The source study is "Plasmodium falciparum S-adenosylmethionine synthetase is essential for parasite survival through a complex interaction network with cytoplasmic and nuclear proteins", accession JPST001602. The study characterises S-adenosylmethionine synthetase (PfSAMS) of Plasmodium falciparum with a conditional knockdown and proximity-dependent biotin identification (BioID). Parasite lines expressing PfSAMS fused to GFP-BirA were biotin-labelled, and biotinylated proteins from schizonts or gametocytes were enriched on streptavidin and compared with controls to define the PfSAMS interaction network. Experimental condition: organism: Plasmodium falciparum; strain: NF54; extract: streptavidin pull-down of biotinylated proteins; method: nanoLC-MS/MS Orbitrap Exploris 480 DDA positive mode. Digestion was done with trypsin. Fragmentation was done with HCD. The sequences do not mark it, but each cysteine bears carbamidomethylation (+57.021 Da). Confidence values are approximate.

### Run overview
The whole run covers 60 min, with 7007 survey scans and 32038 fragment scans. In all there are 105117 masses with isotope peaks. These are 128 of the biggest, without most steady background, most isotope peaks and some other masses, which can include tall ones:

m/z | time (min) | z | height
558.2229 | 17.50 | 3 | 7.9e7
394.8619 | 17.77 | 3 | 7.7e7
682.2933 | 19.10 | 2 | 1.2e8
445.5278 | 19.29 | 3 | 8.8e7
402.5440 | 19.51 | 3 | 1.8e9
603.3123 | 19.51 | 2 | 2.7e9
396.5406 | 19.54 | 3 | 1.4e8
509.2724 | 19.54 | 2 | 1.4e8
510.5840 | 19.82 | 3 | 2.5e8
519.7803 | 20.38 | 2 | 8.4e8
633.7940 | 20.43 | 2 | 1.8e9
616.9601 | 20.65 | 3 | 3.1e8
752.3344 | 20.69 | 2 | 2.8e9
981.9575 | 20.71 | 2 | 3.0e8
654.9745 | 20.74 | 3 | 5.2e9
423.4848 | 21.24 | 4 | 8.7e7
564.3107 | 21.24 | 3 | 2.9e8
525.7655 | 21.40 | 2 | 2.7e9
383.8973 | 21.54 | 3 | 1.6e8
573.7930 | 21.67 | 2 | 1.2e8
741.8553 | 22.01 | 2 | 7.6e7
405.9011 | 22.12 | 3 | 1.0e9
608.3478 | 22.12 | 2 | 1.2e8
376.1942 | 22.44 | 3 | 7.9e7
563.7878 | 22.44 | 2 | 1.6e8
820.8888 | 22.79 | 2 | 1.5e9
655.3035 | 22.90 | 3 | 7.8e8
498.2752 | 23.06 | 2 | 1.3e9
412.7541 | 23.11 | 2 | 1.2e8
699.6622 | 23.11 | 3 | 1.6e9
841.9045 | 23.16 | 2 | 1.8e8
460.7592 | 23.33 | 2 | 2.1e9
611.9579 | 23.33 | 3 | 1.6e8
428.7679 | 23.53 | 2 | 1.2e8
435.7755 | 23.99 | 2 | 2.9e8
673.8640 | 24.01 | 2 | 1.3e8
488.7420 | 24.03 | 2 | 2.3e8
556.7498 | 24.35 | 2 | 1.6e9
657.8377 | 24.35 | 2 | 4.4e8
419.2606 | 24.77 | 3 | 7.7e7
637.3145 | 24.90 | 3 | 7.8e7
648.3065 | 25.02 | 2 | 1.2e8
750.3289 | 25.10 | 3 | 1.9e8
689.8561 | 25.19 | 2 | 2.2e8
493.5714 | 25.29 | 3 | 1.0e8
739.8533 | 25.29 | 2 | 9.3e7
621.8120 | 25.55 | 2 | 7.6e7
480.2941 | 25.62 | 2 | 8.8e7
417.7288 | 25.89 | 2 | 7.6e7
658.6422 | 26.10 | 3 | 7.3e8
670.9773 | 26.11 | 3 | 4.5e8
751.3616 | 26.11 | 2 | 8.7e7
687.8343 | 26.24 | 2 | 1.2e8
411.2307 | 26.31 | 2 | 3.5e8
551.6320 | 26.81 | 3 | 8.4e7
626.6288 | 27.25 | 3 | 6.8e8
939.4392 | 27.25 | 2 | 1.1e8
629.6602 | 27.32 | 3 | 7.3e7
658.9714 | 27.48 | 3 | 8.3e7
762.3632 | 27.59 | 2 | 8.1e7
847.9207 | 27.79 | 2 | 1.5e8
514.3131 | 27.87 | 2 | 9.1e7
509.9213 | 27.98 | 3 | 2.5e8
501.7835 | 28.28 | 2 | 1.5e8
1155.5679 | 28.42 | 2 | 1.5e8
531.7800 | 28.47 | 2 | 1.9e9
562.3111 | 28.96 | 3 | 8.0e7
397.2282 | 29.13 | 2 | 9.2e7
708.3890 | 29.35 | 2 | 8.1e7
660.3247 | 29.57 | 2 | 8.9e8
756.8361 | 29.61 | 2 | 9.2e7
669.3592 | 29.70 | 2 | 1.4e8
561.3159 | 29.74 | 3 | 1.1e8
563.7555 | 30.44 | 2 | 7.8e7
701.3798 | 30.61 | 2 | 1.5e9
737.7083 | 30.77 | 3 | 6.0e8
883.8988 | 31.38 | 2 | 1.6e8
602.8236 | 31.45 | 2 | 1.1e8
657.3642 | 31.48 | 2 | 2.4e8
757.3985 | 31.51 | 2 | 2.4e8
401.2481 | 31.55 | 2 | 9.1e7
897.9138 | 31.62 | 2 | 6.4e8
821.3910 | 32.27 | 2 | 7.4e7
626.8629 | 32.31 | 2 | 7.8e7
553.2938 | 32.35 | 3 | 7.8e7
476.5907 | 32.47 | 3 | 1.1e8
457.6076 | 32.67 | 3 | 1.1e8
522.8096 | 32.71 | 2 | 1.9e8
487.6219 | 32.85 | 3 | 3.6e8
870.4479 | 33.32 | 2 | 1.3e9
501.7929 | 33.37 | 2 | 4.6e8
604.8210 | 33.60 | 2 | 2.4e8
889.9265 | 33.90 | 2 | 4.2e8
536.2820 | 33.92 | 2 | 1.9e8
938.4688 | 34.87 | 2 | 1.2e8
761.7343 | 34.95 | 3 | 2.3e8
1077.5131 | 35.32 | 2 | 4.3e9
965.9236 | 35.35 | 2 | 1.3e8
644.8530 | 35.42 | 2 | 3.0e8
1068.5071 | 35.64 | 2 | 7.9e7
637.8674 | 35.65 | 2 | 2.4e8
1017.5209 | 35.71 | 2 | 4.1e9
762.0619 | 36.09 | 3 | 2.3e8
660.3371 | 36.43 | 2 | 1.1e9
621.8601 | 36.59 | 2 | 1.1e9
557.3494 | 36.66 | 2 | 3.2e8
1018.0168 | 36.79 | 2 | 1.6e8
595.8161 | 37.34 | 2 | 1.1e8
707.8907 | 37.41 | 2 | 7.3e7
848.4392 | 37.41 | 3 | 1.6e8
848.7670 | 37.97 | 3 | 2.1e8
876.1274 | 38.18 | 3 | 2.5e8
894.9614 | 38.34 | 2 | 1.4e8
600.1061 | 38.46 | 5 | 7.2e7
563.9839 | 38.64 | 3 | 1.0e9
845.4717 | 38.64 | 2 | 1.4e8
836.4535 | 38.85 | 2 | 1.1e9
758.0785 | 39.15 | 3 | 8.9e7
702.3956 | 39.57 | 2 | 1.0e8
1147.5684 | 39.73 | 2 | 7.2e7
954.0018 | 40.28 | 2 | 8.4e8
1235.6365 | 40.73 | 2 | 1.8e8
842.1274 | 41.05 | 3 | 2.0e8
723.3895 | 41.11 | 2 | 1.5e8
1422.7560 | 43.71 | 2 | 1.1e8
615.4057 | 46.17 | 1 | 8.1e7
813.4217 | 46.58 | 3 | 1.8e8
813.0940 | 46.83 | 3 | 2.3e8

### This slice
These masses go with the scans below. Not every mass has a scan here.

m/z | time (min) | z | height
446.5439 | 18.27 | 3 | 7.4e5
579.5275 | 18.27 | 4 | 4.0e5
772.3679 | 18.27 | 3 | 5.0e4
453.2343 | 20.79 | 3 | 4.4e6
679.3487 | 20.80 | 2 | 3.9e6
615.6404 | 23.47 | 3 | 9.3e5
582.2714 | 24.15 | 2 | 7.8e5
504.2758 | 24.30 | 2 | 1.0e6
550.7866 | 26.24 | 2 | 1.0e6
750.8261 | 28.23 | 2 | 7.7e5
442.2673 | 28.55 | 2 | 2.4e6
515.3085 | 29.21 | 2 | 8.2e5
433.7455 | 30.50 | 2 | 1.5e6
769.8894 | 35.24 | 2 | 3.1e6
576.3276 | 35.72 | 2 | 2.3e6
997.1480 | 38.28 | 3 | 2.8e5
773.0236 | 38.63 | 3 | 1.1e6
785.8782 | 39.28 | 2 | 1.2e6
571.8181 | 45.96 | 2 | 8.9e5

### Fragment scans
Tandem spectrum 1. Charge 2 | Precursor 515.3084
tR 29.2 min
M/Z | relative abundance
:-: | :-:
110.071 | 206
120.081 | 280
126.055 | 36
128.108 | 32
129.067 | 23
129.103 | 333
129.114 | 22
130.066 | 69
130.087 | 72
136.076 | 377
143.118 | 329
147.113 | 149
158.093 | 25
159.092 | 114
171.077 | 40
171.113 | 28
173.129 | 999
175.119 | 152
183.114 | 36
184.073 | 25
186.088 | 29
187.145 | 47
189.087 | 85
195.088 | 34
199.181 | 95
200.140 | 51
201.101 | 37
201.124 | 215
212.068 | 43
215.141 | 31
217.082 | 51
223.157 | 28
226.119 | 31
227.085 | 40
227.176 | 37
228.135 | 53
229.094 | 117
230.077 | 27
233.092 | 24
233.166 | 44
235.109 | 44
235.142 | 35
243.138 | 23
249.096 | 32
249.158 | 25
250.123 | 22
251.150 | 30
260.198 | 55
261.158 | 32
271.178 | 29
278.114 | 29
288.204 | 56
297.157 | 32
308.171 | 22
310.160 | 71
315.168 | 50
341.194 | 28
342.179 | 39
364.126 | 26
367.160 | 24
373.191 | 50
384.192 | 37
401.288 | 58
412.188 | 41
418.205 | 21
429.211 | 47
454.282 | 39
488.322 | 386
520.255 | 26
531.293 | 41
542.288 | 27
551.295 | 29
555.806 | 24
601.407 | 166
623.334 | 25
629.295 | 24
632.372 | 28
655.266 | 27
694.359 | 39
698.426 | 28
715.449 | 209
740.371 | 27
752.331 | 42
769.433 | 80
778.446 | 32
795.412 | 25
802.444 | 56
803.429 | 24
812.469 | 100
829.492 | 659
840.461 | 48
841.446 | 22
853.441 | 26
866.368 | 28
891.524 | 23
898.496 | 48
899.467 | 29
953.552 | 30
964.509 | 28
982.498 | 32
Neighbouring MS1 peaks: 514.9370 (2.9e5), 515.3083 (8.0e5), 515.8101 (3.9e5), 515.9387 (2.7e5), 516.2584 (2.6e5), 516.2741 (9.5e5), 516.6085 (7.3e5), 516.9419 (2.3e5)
Ions assigned: 175.119 y1 +R | 288.204 y2 +L | 401.288 y3 +L | 488.322 y4 +S | 601.407 y5 +I | 715.449 y6 +N | 829.492 y7 +N | 201.124 b2 +SI | 315.168 b3 +N | 429.211 b4 +N | 158.093 y1-NH3 | 271.178 y2-NH3 | 698.426 y6-NH3 | 812.469 y7-NH3 | 183.114 b2-H2O | 297.157 b3-H2O | 412.188 b4-NH3 | 173.129 a2 | 199.181 internal LL-CO | 200.140 internal IN-CO | 227.176 internal LL | 228.135 internal IN | 229.094 internal NN | 342.179 internal INN | 129.114 imm R
Shortlist:
  SINNISLLR (99%)

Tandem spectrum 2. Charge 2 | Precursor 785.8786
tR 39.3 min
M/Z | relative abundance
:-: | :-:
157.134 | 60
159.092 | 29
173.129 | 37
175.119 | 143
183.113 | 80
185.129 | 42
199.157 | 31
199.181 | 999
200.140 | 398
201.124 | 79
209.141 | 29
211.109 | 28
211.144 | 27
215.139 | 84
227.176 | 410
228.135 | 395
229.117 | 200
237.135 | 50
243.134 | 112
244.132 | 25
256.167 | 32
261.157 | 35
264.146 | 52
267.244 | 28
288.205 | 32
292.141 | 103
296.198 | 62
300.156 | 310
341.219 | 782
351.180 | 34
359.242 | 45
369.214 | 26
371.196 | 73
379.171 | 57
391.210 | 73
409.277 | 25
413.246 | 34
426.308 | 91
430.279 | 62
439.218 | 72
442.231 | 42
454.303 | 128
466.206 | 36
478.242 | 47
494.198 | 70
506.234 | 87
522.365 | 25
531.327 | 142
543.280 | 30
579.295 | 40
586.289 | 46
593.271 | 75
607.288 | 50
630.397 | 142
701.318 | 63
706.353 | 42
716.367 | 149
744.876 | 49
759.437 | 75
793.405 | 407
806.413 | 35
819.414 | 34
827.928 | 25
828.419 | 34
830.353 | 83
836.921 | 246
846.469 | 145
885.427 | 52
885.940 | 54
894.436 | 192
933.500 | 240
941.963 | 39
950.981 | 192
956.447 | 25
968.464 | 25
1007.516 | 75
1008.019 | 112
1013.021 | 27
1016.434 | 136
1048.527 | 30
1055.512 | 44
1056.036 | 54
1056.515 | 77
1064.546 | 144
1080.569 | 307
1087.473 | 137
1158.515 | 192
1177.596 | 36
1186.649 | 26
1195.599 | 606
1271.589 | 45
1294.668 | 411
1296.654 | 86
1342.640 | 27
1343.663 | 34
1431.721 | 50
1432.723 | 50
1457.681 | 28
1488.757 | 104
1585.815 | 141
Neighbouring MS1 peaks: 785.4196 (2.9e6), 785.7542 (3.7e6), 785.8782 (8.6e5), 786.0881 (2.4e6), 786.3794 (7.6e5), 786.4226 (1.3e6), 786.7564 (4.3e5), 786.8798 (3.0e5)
Ions assigned: 439.218 y3 +YEK | 586.289 y4 +F | 701.318 y5 +D | 830.353 y6 +E | 1016.434 y7 +W | 1087.473 y8 +A | 1158.515 y9 +A | 1271.589 y10 +L | 1342.640 y11 +A | 1457.681 y12 +D | 229.117 b2 +ID | 300.156 b3 +A | 413.246 b4 +L | 211.109 b2-H2O | 201.124 a2 | 159.092 imm W
Shortlist:
  IDALAAWEDFYEK (90%)

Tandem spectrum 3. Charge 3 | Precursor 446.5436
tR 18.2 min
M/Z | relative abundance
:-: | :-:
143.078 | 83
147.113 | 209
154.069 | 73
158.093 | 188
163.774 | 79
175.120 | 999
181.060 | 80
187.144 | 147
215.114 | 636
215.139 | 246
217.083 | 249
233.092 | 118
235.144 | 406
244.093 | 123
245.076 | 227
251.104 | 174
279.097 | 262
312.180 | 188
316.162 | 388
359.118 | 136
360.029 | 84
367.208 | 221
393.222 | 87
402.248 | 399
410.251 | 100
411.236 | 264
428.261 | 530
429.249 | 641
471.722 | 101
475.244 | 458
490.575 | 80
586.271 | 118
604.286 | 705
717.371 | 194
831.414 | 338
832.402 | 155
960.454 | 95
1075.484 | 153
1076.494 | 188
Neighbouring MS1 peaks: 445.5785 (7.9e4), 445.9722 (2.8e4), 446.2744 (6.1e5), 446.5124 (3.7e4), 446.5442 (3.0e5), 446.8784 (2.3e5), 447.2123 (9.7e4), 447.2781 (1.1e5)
Ions assigned: 175.120 y1 +R | 312.180 y2 +H | 475.244 y3 +Y | 604.286 y4 +E | 717.371 y5 +I | 831.414 y6 +N | 960.454 y7 +E | 1075.484 y8 +D | 158.093 y1-NH3 | 586.271 y4-H2O | 471.722 y7-H2O++ | 235.144 a2 | 359.118 internal DEN | 1076.494 y8 isotope
Shortlist:
  VYDENIEYHR (99%)

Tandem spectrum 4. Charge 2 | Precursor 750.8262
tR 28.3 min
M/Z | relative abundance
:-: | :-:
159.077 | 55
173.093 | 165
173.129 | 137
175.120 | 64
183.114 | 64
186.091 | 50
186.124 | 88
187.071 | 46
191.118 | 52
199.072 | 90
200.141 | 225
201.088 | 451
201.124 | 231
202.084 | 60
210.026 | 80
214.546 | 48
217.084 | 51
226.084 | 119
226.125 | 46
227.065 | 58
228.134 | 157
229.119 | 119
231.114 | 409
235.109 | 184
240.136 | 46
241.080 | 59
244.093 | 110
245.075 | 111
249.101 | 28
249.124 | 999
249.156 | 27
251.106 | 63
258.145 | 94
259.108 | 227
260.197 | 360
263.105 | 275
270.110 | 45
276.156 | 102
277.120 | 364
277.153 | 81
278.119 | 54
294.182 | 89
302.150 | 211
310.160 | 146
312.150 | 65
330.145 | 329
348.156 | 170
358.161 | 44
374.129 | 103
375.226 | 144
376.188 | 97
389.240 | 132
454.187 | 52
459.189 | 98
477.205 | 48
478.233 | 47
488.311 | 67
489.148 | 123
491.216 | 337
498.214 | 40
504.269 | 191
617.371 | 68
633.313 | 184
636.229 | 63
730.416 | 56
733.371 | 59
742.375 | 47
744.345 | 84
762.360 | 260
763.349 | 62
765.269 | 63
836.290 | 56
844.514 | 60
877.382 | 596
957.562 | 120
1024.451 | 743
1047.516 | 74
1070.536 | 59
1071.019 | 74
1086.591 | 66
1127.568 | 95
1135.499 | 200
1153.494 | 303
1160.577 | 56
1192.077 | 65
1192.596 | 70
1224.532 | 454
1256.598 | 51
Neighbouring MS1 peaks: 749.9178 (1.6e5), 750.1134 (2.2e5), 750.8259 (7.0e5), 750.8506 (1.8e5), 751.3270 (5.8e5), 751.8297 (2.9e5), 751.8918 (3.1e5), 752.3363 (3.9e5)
Ions assigned: 276.156 y2 +EK | 389.240 y3 +L | 504.269 y4 +D | 633.313 y5 +E | 762.360 y6 +E | 877.382 y7 +D | 1024.451 y8 +F | 1153.494 y9 +E | 1224.532 y10 +A | 277.120 b2 +EF | 348.156 b3 +A | 477.205 b4 +E | 258.145 y2-H2O | 744.345 y6-H2O | 259.108 b2-H2O | 330.145 b3-H2O | 459.189 b4-H2O | 249.124 a2 | 173.093 internal AE-CO | 201.088 internal AE | 201.124 internal DL-CO | 217.084 internal DE-CO | 229.119 internal DL | 235.109 internal FD-CO | 245.075 internal DE | 263.105 internal FD | 358.161 internal EDL | 489.148 internal DEED
Shortlist:
  EFAEFDEEDLEK (99%)

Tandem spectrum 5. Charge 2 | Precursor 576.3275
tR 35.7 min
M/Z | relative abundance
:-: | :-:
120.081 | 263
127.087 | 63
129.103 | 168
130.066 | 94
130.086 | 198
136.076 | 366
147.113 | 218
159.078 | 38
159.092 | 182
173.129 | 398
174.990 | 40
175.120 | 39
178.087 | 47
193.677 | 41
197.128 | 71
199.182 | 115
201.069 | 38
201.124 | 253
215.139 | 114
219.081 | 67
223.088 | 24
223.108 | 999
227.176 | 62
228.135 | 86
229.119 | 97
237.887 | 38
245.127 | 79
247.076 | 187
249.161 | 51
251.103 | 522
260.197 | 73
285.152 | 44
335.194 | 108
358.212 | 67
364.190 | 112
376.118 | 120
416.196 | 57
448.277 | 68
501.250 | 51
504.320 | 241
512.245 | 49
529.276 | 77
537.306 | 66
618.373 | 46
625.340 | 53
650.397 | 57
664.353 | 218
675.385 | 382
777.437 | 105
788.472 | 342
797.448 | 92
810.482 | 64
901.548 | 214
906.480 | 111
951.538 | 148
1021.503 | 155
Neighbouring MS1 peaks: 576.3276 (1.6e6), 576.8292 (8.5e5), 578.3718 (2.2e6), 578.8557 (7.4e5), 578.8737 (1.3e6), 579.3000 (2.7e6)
Ions assigned: 147.113 y1 +K | 260.197 y2 +I | 504.320 y4 +PF | 618.373 y5 +N | 675.385 y6 +G | 788.472 y7 +L | 901.548 y8 +L | 251.103 b2 +SY | 364.190 b3 +L | 129.103 y1-H2O | 130.086 y1-NH3 | 223.108 a2 | 199.182 internal LL-CO | 227.176 internal LL | 245.127 internal PF | 358.212 internal PFI | 416.196 internal GNPF | 120.081 imm F | 136.076 imm Y
Shortlist:
  SYLLGNPFIK (99%)

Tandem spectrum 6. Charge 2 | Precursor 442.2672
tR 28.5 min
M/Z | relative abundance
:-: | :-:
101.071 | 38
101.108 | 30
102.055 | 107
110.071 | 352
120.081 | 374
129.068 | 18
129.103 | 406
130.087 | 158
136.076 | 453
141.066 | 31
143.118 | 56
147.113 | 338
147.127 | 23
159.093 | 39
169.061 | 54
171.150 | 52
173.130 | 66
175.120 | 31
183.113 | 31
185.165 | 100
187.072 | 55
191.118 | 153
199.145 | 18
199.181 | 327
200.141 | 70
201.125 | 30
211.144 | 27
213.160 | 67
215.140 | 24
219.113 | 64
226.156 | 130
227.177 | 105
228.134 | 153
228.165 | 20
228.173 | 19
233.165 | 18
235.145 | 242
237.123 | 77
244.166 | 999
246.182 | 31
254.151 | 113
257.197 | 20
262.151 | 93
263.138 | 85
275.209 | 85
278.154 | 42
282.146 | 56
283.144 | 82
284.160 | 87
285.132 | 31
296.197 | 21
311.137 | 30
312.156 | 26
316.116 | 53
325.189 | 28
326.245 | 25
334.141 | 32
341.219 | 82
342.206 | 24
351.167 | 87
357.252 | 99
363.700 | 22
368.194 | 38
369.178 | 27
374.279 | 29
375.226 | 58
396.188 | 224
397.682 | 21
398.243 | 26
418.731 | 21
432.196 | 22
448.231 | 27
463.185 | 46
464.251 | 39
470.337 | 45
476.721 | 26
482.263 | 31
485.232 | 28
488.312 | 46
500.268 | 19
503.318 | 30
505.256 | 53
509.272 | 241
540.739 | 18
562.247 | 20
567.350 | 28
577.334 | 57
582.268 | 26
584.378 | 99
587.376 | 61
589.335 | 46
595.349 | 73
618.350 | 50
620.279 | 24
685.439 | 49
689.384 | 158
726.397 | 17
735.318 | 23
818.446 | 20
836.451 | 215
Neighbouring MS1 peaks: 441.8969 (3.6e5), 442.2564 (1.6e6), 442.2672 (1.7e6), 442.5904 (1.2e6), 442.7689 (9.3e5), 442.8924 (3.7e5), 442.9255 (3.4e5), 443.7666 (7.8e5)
Ions assigned: 147.113 y1 +K | 244.166 y2 +P | 357.252 y3 +I | 470.337 y4 +L | 584.378 y5 +N | 187.072 b2 +EG | 129.103 y1-H2O | 130.087 y1-NH3 | 226.156 y2-H2O | 567.350 y5-NH3 | 169.061 b2-H2O | 282.146 b3-H2O | 396.188 b4-H2O | 509.272 b5-H2O | 102.055 a1 | 341.219 internal INL | 398.243 internal GINL | 101.108 imm K
Shortlist:
  EGINLIPK (99%)
Looks chimeric with: IIVYFADEVKK, charge 3, m/z 442.26; its peaks: 227.177 b2 | 275.209 y2 | 326.245 b3 | 374.279 y3 | 503.318 y4 | 618.350 y5 | 689.384 y6 | 836.451 y7

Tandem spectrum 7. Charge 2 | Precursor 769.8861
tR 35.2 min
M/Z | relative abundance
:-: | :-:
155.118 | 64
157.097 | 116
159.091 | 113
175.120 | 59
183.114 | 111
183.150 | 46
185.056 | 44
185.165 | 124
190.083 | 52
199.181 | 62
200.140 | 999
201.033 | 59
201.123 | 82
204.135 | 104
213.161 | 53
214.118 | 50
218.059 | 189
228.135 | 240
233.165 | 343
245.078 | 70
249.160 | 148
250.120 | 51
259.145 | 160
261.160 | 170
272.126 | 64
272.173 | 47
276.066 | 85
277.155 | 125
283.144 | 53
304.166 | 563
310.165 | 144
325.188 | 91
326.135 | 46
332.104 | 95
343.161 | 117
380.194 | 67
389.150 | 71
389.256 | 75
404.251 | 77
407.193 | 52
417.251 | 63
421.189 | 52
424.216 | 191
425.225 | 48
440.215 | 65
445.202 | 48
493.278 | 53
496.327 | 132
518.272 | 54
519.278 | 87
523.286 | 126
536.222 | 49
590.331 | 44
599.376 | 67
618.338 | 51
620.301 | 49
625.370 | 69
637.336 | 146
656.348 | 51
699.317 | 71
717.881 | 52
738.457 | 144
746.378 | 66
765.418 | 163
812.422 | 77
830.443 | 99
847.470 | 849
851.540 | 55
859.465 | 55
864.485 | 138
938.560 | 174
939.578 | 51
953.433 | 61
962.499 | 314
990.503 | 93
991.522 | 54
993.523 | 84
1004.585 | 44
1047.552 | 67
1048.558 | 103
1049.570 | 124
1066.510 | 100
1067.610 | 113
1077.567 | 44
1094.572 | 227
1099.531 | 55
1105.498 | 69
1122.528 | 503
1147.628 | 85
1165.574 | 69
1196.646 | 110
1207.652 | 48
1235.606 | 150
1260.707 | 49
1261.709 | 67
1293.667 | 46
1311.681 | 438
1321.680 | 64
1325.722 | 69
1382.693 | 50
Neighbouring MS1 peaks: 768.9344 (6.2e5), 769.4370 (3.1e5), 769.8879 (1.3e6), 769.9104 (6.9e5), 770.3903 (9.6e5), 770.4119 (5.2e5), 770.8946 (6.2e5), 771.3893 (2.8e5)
Ions assigned: 204.135 y2 +GK | 404.251 y4 +TV | 519.278 y5 +D | 618.338 y6 +V | 765.418 y7 +F | 864.485 y8 +V | 993.523 y9 +E | 1094.572 y10 +T | 1207.652 y11 +L | 1321.680 y12 +N | 218.059 b2 +GC | 332.104 b3 +N | 847.470 y8-NH3
Shortlist:
  GCNLTEVFVDTVGK (98%)
Looks chimeric with: NIDEESILEHLVK, charge 2, m/z 769.91; its peaks: 228.135 b2 | 343.161 b3 | 496.327 y4 | 625.370 y5 | 851.540 y7 | 1067.610 y9 | 1196.646 y10 | 1311.681 y11

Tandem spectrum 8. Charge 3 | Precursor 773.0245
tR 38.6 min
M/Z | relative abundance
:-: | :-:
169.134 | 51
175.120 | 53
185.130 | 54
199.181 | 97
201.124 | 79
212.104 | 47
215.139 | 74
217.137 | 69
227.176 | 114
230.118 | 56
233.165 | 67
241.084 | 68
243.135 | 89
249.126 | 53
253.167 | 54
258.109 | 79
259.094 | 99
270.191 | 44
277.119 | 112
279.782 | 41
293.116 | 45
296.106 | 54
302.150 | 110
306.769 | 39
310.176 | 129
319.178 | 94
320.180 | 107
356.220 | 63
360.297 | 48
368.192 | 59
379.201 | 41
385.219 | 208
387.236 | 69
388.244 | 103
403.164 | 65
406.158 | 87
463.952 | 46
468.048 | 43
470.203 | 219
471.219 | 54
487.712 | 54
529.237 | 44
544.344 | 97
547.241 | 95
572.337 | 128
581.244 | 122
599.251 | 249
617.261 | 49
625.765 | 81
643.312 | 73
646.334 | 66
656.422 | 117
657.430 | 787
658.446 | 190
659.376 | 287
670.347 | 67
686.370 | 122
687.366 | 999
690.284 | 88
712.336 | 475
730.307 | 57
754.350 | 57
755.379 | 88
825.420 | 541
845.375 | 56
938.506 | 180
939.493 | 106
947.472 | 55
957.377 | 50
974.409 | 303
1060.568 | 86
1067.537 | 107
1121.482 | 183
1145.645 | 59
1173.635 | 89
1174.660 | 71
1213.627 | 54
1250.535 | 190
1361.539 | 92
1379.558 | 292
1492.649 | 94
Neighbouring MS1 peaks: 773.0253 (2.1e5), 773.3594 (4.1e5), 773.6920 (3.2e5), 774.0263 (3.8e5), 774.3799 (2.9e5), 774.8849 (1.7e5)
Ions assigned: 310.176 y2 +YK | 470.203 y3 +C | 599.251 y4 +E | 712.336 y5 +L | 825.420 y6 +L | 938.506 y7 +I | 1067.537 y8 +E | 643.312 b5 | 845.375 b7 +SD | 974.409 b8 +E | 487.712 b8++ | 1121.482 b9 +F | 1250.535 b10 +E | 625.765 b10++ | 1379.558 b11 +E | 690.284 b11++ | 1492.649 b12 +I | 581.244 y4-H2O | 957.377 b8-NH3 | 1361.539 b11-H2O | 217.137 a2 | 356.220 internal EIL | 403.164 internal LEC
Shortlist:
  LMFHNSDEFEEILLECYK (99%)

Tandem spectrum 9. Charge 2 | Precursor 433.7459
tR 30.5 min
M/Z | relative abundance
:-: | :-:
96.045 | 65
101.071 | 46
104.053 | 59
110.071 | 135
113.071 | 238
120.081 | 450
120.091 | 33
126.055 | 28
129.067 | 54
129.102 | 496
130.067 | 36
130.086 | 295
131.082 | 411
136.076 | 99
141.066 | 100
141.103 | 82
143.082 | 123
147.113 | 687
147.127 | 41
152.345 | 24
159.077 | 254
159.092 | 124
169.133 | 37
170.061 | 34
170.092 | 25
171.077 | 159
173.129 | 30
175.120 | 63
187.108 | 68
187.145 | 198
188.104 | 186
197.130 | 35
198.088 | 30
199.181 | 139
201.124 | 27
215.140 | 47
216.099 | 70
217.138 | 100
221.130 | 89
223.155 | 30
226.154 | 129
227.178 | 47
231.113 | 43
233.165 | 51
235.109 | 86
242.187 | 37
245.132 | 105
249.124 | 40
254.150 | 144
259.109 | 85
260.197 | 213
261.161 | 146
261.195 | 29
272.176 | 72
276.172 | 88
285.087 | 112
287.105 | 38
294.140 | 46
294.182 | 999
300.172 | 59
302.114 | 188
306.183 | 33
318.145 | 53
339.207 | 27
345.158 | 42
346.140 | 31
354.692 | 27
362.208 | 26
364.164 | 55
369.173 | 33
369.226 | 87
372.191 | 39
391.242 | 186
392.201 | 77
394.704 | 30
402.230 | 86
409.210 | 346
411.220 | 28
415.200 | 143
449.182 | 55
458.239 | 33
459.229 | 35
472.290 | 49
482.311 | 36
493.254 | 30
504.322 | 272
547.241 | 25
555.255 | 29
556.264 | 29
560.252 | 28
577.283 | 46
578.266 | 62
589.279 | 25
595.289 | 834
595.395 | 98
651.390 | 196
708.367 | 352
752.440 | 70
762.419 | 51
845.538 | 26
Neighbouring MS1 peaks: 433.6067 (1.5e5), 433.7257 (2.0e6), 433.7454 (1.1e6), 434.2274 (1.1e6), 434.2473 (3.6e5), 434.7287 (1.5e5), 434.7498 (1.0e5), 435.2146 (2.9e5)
Ions assigned: 147.113 y1 +K | 260.197 y2 +I | 391.242 y3 +M | 504.322 y4 +L | 651.390 y5 +F | 752.440 y6 +T | 216.099 b2 +NT | 129.102 y1-H2O | 130.086 y1-NH3 | 242.187 y2-H2O | 198.088 b2-H2O | 345.158 b3-H2O | 346.140 b3-NH3 | 458.239 b4-H2O | 459.229 b4-NH3 | 589.279 b5-H2O | 188.104 a2 | 362.208 internal TFL | 392.201 internal FLM | 104.053 imm M | 120.081 imm F
Shortlist:
  NTFLMIK (99%)

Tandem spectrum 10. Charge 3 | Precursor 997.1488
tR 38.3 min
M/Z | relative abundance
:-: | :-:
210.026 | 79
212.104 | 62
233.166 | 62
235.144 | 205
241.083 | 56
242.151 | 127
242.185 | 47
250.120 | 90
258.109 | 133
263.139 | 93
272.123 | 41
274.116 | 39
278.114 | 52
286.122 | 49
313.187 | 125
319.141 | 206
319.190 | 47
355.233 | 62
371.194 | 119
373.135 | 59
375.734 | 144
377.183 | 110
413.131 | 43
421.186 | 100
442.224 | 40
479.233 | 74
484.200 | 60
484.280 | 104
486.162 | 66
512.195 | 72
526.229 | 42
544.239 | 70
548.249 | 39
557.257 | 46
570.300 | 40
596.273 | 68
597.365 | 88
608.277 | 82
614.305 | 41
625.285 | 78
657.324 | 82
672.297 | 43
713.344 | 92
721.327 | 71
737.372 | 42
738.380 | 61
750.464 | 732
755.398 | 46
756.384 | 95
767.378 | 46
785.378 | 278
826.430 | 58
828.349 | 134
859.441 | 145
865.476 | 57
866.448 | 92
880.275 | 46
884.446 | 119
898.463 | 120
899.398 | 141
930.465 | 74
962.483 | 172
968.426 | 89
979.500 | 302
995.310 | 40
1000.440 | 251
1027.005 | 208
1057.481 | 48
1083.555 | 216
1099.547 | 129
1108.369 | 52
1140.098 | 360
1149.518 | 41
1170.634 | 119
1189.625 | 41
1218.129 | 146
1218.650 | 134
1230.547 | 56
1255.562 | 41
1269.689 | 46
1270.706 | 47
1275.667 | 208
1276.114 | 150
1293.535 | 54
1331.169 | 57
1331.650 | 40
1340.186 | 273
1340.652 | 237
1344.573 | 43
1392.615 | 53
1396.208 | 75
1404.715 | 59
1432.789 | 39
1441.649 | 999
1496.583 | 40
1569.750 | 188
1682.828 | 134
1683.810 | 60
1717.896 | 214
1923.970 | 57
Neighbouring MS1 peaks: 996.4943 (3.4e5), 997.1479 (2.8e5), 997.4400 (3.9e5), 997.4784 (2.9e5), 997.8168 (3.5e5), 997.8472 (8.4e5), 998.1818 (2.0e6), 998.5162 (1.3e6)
Ions assigned: 750.464 y7 | 375.734 y7++ | 865.476 y8 +D | 1170.634 y11 +ASF | 1269.689 y12 +V | 1717.896 y16 | 859.441 y16++ | 263.139 b2 +YV | 377.183 b3 +N | 235.144 a2
Shortlist:
  YVNYDENGGFIPMGYVASFDPPRPGVK (90%)

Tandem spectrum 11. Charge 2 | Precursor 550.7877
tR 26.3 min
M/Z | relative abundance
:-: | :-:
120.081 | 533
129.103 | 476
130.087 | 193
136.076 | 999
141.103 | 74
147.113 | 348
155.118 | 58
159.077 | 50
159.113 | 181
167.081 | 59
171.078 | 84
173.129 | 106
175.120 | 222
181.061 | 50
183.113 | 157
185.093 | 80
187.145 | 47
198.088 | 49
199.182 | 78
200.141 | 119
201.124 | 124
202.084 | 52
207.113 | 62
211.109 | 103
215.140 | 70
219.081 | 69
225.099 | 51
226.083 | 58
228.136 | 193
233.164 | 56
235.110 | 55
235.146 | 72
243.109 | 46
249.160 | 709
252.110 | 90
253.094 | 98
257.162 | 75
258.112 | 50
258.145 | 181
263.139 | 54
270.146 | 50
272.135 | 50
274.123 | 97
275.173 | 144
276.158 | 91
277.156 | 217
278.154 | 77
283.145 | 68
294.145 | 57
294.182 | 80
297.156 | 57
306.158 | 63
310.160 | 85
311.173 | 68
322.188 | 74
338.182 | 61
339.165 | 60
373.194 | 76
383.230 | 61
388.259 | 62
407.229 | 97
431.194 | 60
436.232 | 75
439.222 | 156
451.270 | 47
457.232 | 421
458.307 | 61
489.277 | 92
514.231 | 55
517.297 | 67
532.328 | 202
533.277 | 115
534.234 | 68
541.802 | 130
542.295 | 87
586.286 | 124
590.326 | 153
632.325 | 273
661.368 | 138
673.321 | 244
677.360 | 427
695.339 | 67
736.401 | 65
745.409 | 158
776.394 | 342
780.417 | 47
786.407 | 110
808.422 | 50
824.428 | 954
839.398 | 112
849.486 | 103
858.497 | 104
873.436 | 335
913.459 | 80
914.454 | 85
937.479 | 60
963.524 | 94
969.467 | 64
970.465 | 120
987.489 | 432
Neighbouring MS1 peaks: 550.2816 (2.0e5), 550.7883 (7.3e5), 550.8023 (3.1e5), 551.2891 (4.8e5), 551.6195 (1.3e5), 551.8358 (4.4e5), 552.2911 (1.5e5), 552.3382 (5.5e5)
Ions assigned: 147.113 y1 +K | 276.158 y2 +E | 439.222 y3 +Y | 586.286 y4 +F | 673.321 y5 +S | 786.407 y6 +L | 873.436 y7 +S | 987.489 y8 +N | 228.136 b2 +IN | 129.103 y1-H2O | 130.087 y1-NH3 | 258.145 y2-H2O | 969.467 y8-H2O | 970.465 y8-NH3 | 211.109 b2-NH3 | 297.156 b3-H2O | 200.141 a2 | 120.081 imm F | 136.076 imm Y
Shortlist:
  INSLSFYEK (99%)

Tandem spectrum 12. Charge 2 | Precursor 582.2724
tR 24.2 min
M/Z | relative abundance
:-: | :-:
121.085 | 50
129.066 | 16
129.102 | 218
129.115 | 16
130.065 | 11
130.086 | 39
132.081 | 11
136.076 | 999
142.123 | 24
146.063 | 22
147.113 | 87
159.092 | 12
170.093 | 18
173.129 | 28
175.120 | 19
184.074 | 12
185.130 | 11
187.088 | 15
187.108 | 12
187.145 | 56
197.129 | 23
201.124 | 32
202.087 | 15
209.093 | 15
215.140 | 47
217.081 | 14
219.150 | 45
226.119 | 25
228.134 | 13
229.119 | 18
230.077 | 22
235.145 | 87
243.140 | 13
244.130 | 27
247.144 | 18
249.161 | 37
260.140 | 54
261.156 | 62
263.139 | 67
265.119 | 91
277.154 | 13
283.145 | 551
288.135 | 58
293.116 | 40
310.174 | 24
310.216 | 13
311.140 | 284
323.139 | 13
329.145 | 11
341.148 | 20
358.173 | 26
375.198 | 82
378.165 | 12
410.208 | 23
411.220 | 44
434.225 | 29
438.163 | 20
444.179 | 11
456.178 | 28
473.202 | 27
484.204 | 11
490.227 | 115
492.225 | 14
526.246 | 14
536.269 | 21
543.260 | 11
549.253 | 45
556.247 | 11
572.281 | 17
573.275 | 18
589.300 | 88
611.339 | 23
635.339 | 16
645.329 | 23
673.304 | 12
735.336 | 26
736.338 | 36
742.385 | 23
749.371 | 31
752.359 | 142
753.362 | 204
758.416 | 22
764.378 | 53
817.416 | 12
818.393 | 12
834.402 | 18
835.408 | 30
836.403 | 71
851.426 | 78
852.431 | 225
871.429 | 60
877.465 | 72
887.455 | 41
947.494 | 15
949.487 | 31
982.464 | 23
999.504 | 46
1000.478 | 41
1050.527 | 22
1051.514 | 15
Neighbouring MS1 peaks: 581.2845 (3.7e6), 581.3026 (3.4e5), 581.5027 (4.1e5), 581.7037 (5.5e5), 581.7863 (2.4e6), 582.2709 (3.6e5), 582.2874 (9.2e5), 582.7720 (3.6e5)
Ions assigned: 147.113 y1 +K | 310.174 y2 +Y | 411.220 y3 +T | 611.339 y5 +SL | 742.385 y6 +M | 871.429 y7 +E | 1000.478 y8 +E | 293.116 b2 +YE | 129.102 y1-H2O | 130.086 y1-NH3 | 982.464 y8-H2O | 492.225 y8-NH3++ | 265.119 a2 | 136.076 imm Y
Shortlist:
  YEEMSLTYK (99%)
Looks chimeric with: YFVYVDNNK, charge 2, m/z 581.28; its peaks: 261.156 y2 | 311.140 b2 | 375.198 y3 | 410.208 b3 | 490.227 y4 | 573.275 b4 | 589.300 y5 | 752.359 y6 | 851.426 y7

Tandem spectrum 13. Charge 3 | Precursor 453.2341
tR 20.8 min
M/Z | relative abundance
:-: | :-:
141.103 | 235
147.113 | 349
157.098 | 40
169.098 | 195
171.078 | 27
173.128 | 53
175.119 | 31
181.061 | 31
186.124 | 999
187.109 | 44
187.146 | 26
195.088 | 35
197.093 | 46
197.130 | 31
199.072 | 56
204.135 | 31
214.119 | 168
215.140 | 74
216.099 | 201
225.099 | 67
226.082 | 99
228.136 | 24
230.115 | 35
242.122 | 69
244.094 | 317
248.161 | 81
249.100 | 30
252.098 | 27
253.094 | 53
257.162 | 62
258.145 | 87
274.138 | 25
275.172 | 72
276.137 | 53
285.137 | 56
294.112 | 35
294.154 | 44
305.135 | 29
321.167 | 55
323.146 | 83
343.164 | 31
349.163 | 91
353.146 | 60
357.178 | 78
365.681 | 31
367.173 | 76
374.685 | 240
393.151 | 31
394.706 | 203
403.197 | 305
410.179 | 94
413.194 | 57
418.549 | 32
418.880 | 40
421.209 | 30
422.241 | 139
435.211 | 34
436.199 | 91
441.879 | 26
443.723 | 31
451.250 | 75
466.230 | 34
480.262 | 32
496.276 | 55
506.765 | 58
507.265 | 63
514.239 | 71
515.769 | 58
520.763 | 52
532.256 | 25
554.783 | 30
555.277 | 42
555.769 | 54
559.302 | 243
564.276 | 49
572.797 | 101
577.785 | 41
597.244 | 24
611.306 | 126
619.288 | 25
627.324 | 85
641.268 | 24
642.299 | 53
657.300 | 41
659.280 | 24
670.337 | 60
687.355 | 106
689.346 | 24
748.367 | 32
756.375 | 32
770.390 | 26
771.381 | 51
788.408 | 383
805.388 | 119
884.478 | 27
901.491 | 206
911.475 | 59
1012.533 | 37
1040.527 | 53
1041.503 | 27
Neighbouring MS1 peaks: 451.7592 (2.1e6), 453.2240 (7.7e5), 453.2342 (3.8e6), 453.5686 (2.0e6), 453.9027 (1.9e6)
Ions assigned: 147.113 y1 +K | 275.172 y2 +Q | 422.241 y3 +F | 559.302 y4 +H | 687.355 y5 +Q | 788.408 y6 +T | 394.706 y6++ | 901.491 y7 +I | 451.250 y7++ | 515.769 y8++ +E | 572.797 y9++ +N | 214.119 b2 +NV | 257.162 y2-H2O | 258.145 y2-NH3 | 670.337 y5-NH3 | 770.390 y6-H2O | 771.381 y6-NH3 | 1012.533 y8-H2O | 506.765 y8-H2O++ | 564.276 y9-NH3++ | 197.093 b2-NH3 | 186.124 a2 | 187.146 internal IT-CO | 197.130 internal IT-H2O | 215.140 internal IT | 216.099 internal NE-CO | 226.082 internal NE-H2O | 230.115 internal TQ | 244.094 internal NE | 276.137 internal FQ | 285.137 internal HF | 343.164 internal VNE | 349.163 internal TQH-H2O | 357.178 internal NEI | 367.173 internal TQH | 413.194 internal QHF | 480.262 internal ITQH | 514.239 internal TQHF | 507.265 y8-H2O++ isotope
Shortlist:
  NVNEITQHFQK (99%)

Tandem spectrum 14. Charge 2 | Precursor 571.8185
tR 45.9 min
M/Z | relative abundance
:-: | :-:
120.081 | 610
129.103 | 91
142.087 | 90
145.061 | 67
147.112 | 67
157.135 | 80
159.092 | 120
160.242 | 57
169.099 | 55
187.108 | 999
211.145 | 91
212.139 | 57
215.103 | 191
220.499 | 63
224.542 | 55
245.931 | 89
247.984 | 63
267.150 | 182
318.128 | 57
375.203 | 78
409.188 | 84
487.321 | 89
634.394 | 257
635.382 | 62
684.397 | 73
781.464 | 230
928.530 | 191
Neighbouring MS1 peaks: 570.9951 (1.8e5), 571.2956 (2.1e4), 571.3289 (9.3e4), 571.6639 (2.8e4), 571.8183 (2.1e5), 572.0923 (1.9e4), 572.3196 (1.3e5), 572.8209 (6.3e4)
Ions assigned: 147.112 y1 +K | 487.321 y4 +NLL | 634.394 y5 +F | 781.464 y6 +F | 928.530 y7 +F | 215.103 b2 +DV | 129.103 y1-H2O | 187.108 a2 | 375.203 internal FNL | 409.188 internal FFN | 120.081 imm F
Shortlist:
  DVFFFNLLK (99%)

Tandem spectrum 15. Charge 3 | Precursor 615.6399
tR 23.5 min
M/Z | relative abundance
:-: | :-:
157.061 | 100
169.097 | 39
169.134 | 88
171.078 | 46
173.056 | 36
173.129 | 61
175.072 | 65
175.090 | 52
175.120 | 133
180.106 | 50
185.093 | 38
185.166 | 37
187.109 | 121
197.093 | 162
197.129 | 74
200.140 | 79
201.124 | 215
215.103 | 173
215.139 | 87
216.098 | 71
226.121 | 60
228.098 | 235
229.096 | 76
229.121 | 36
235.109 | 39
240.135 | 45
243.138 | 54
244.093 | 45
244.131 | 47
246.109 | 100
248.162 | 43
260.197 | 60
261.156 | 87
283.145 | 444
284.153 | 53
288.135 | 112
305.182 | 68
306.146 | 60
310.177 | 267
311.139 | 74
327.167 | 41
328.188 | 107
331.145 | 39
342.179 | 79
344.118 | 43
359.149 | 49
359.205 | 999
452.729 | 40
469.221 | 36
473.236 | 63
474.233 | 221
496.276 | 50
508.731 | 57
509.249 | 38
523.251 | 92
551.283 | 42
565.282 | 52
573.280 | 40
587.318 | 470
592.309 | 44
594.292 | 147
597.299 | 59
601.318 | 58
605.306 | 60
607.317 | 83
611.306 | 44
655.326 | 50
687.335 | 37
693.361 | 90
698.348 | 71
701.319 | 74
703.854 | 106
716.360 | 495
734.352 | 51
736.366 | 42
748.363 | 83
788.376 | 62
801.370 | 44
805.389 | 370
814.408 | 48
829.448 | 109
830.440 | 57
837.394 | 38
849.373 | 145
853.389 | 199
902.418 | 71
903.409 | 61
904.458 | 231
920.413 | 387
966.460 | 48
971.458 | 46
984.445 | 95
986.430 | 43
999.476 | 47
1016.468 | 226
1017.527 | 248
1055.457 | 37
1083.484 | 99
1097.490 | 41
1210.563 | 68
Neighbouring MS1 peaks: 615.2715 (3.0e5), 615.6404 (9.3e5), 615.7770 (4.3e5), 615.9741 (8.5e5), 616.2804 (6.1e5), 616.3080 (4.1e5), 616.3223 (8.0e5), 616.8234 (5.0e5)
Ions assigned: 175.120 y1 +R | 359.205 y3 +PS | 180.106 y3++ | 474.233 y4 +D | 587.318 y5 +L | 716.360 y6 +E | 829.448 y7 +L | 216.098 b2 +TN | 473.236 b4 +KE | 788.376 b7 +SLD | 902.418 b9 +GG | 1016.468 b10 +N | 508.731 b10++ | 565.282 b11++ +L | 342.179 y3-NH3 | 698.348 y6-H2O | 327.167 b3-NH3 | 229.096 internal GGN
Shortlist:
  TNKESLDGGNLELDPSR (99%)
Looks chimeric with: FYADENWSAK, charge 2, m/z 615.78; its peaks: 305.182 y3 | 311.139 b2 | 605.306 y5 | 734.352 y6 | 849.373 y7 | 920.413 y8 | 1083.484 y9

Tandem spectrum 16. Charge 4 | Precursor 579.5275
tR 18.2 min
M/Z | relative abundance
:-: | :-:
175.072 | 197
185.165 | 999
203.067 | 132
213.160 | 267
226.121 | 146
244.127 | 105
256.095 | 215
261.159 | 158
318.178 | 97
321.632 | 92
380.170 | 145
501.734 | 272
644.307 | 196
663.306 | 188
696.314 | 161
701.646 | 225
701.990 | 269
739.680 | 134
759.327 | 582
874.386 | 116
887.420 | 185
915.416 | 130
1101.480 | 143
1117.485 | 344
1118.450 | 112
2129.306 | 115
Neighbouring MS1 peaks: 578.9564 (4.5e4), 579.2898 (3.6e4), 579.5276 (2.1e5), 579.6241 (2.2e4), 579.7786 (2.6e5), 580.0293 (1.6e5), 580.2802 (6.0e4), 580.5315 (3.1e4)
Ions assigned: 261.159 y2 +NK | 318.178 y3 +G | 644.307 y5 +YY | 759.327 y6 +D | 380.170 y6++ | 887.420 y7 +K | 501.734 y8++ +D | 1117.485 y9 +D | 915.416 y15++ | 663.306 y17+++ +SA | 701.646 y18+++ +D | 213.160 b2 +VL | 244.127 y2-NH3 | 185.165 a2 | 175.072 internal DS-CO | 203.067 internal DS
Shortlist:
  VLDSANNKNEIDDKDYYGNK (99%)

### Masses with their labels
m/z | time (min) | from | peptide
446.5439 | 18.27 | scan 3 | VYDENIEYHR
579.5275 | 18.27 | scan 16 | VLDSANNKNEIDDKDYYGNK
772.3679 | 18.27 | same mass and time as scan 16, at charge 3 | VLDSANNKNEIDDKDYYGNK
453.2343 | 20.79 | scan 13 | NVNEITQHFQK
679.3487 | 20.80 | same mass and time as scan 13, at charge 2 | NVNEITQHFQK
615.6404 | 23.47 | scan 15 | TNKESLDGGNLELDPSR
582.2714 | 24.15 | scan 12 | YEEMSLTYK
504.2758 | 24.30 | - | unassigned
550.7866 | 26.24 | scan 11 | INSLSFYEK
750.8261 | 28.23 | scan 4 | EFAEFDEEDLEK
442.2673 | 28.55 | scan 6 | EGINLIPK
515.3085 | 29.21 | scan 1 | SINNISLLR
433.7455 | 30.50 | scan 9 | NTFLMIK
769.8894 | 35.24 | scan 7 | GCNLTEVFVDTVGK
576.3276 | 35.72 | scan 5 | SYLLGNPFIK
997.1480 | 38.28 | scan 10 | YVNYDENGGFIPMGYVASFDPPRPGVK
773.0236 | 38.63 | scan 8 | LMFHNSDEFEEILLECYK
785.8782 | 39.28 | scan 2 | IDALAAWEDFYEK
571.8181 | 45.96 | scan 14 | DVFFFNLLK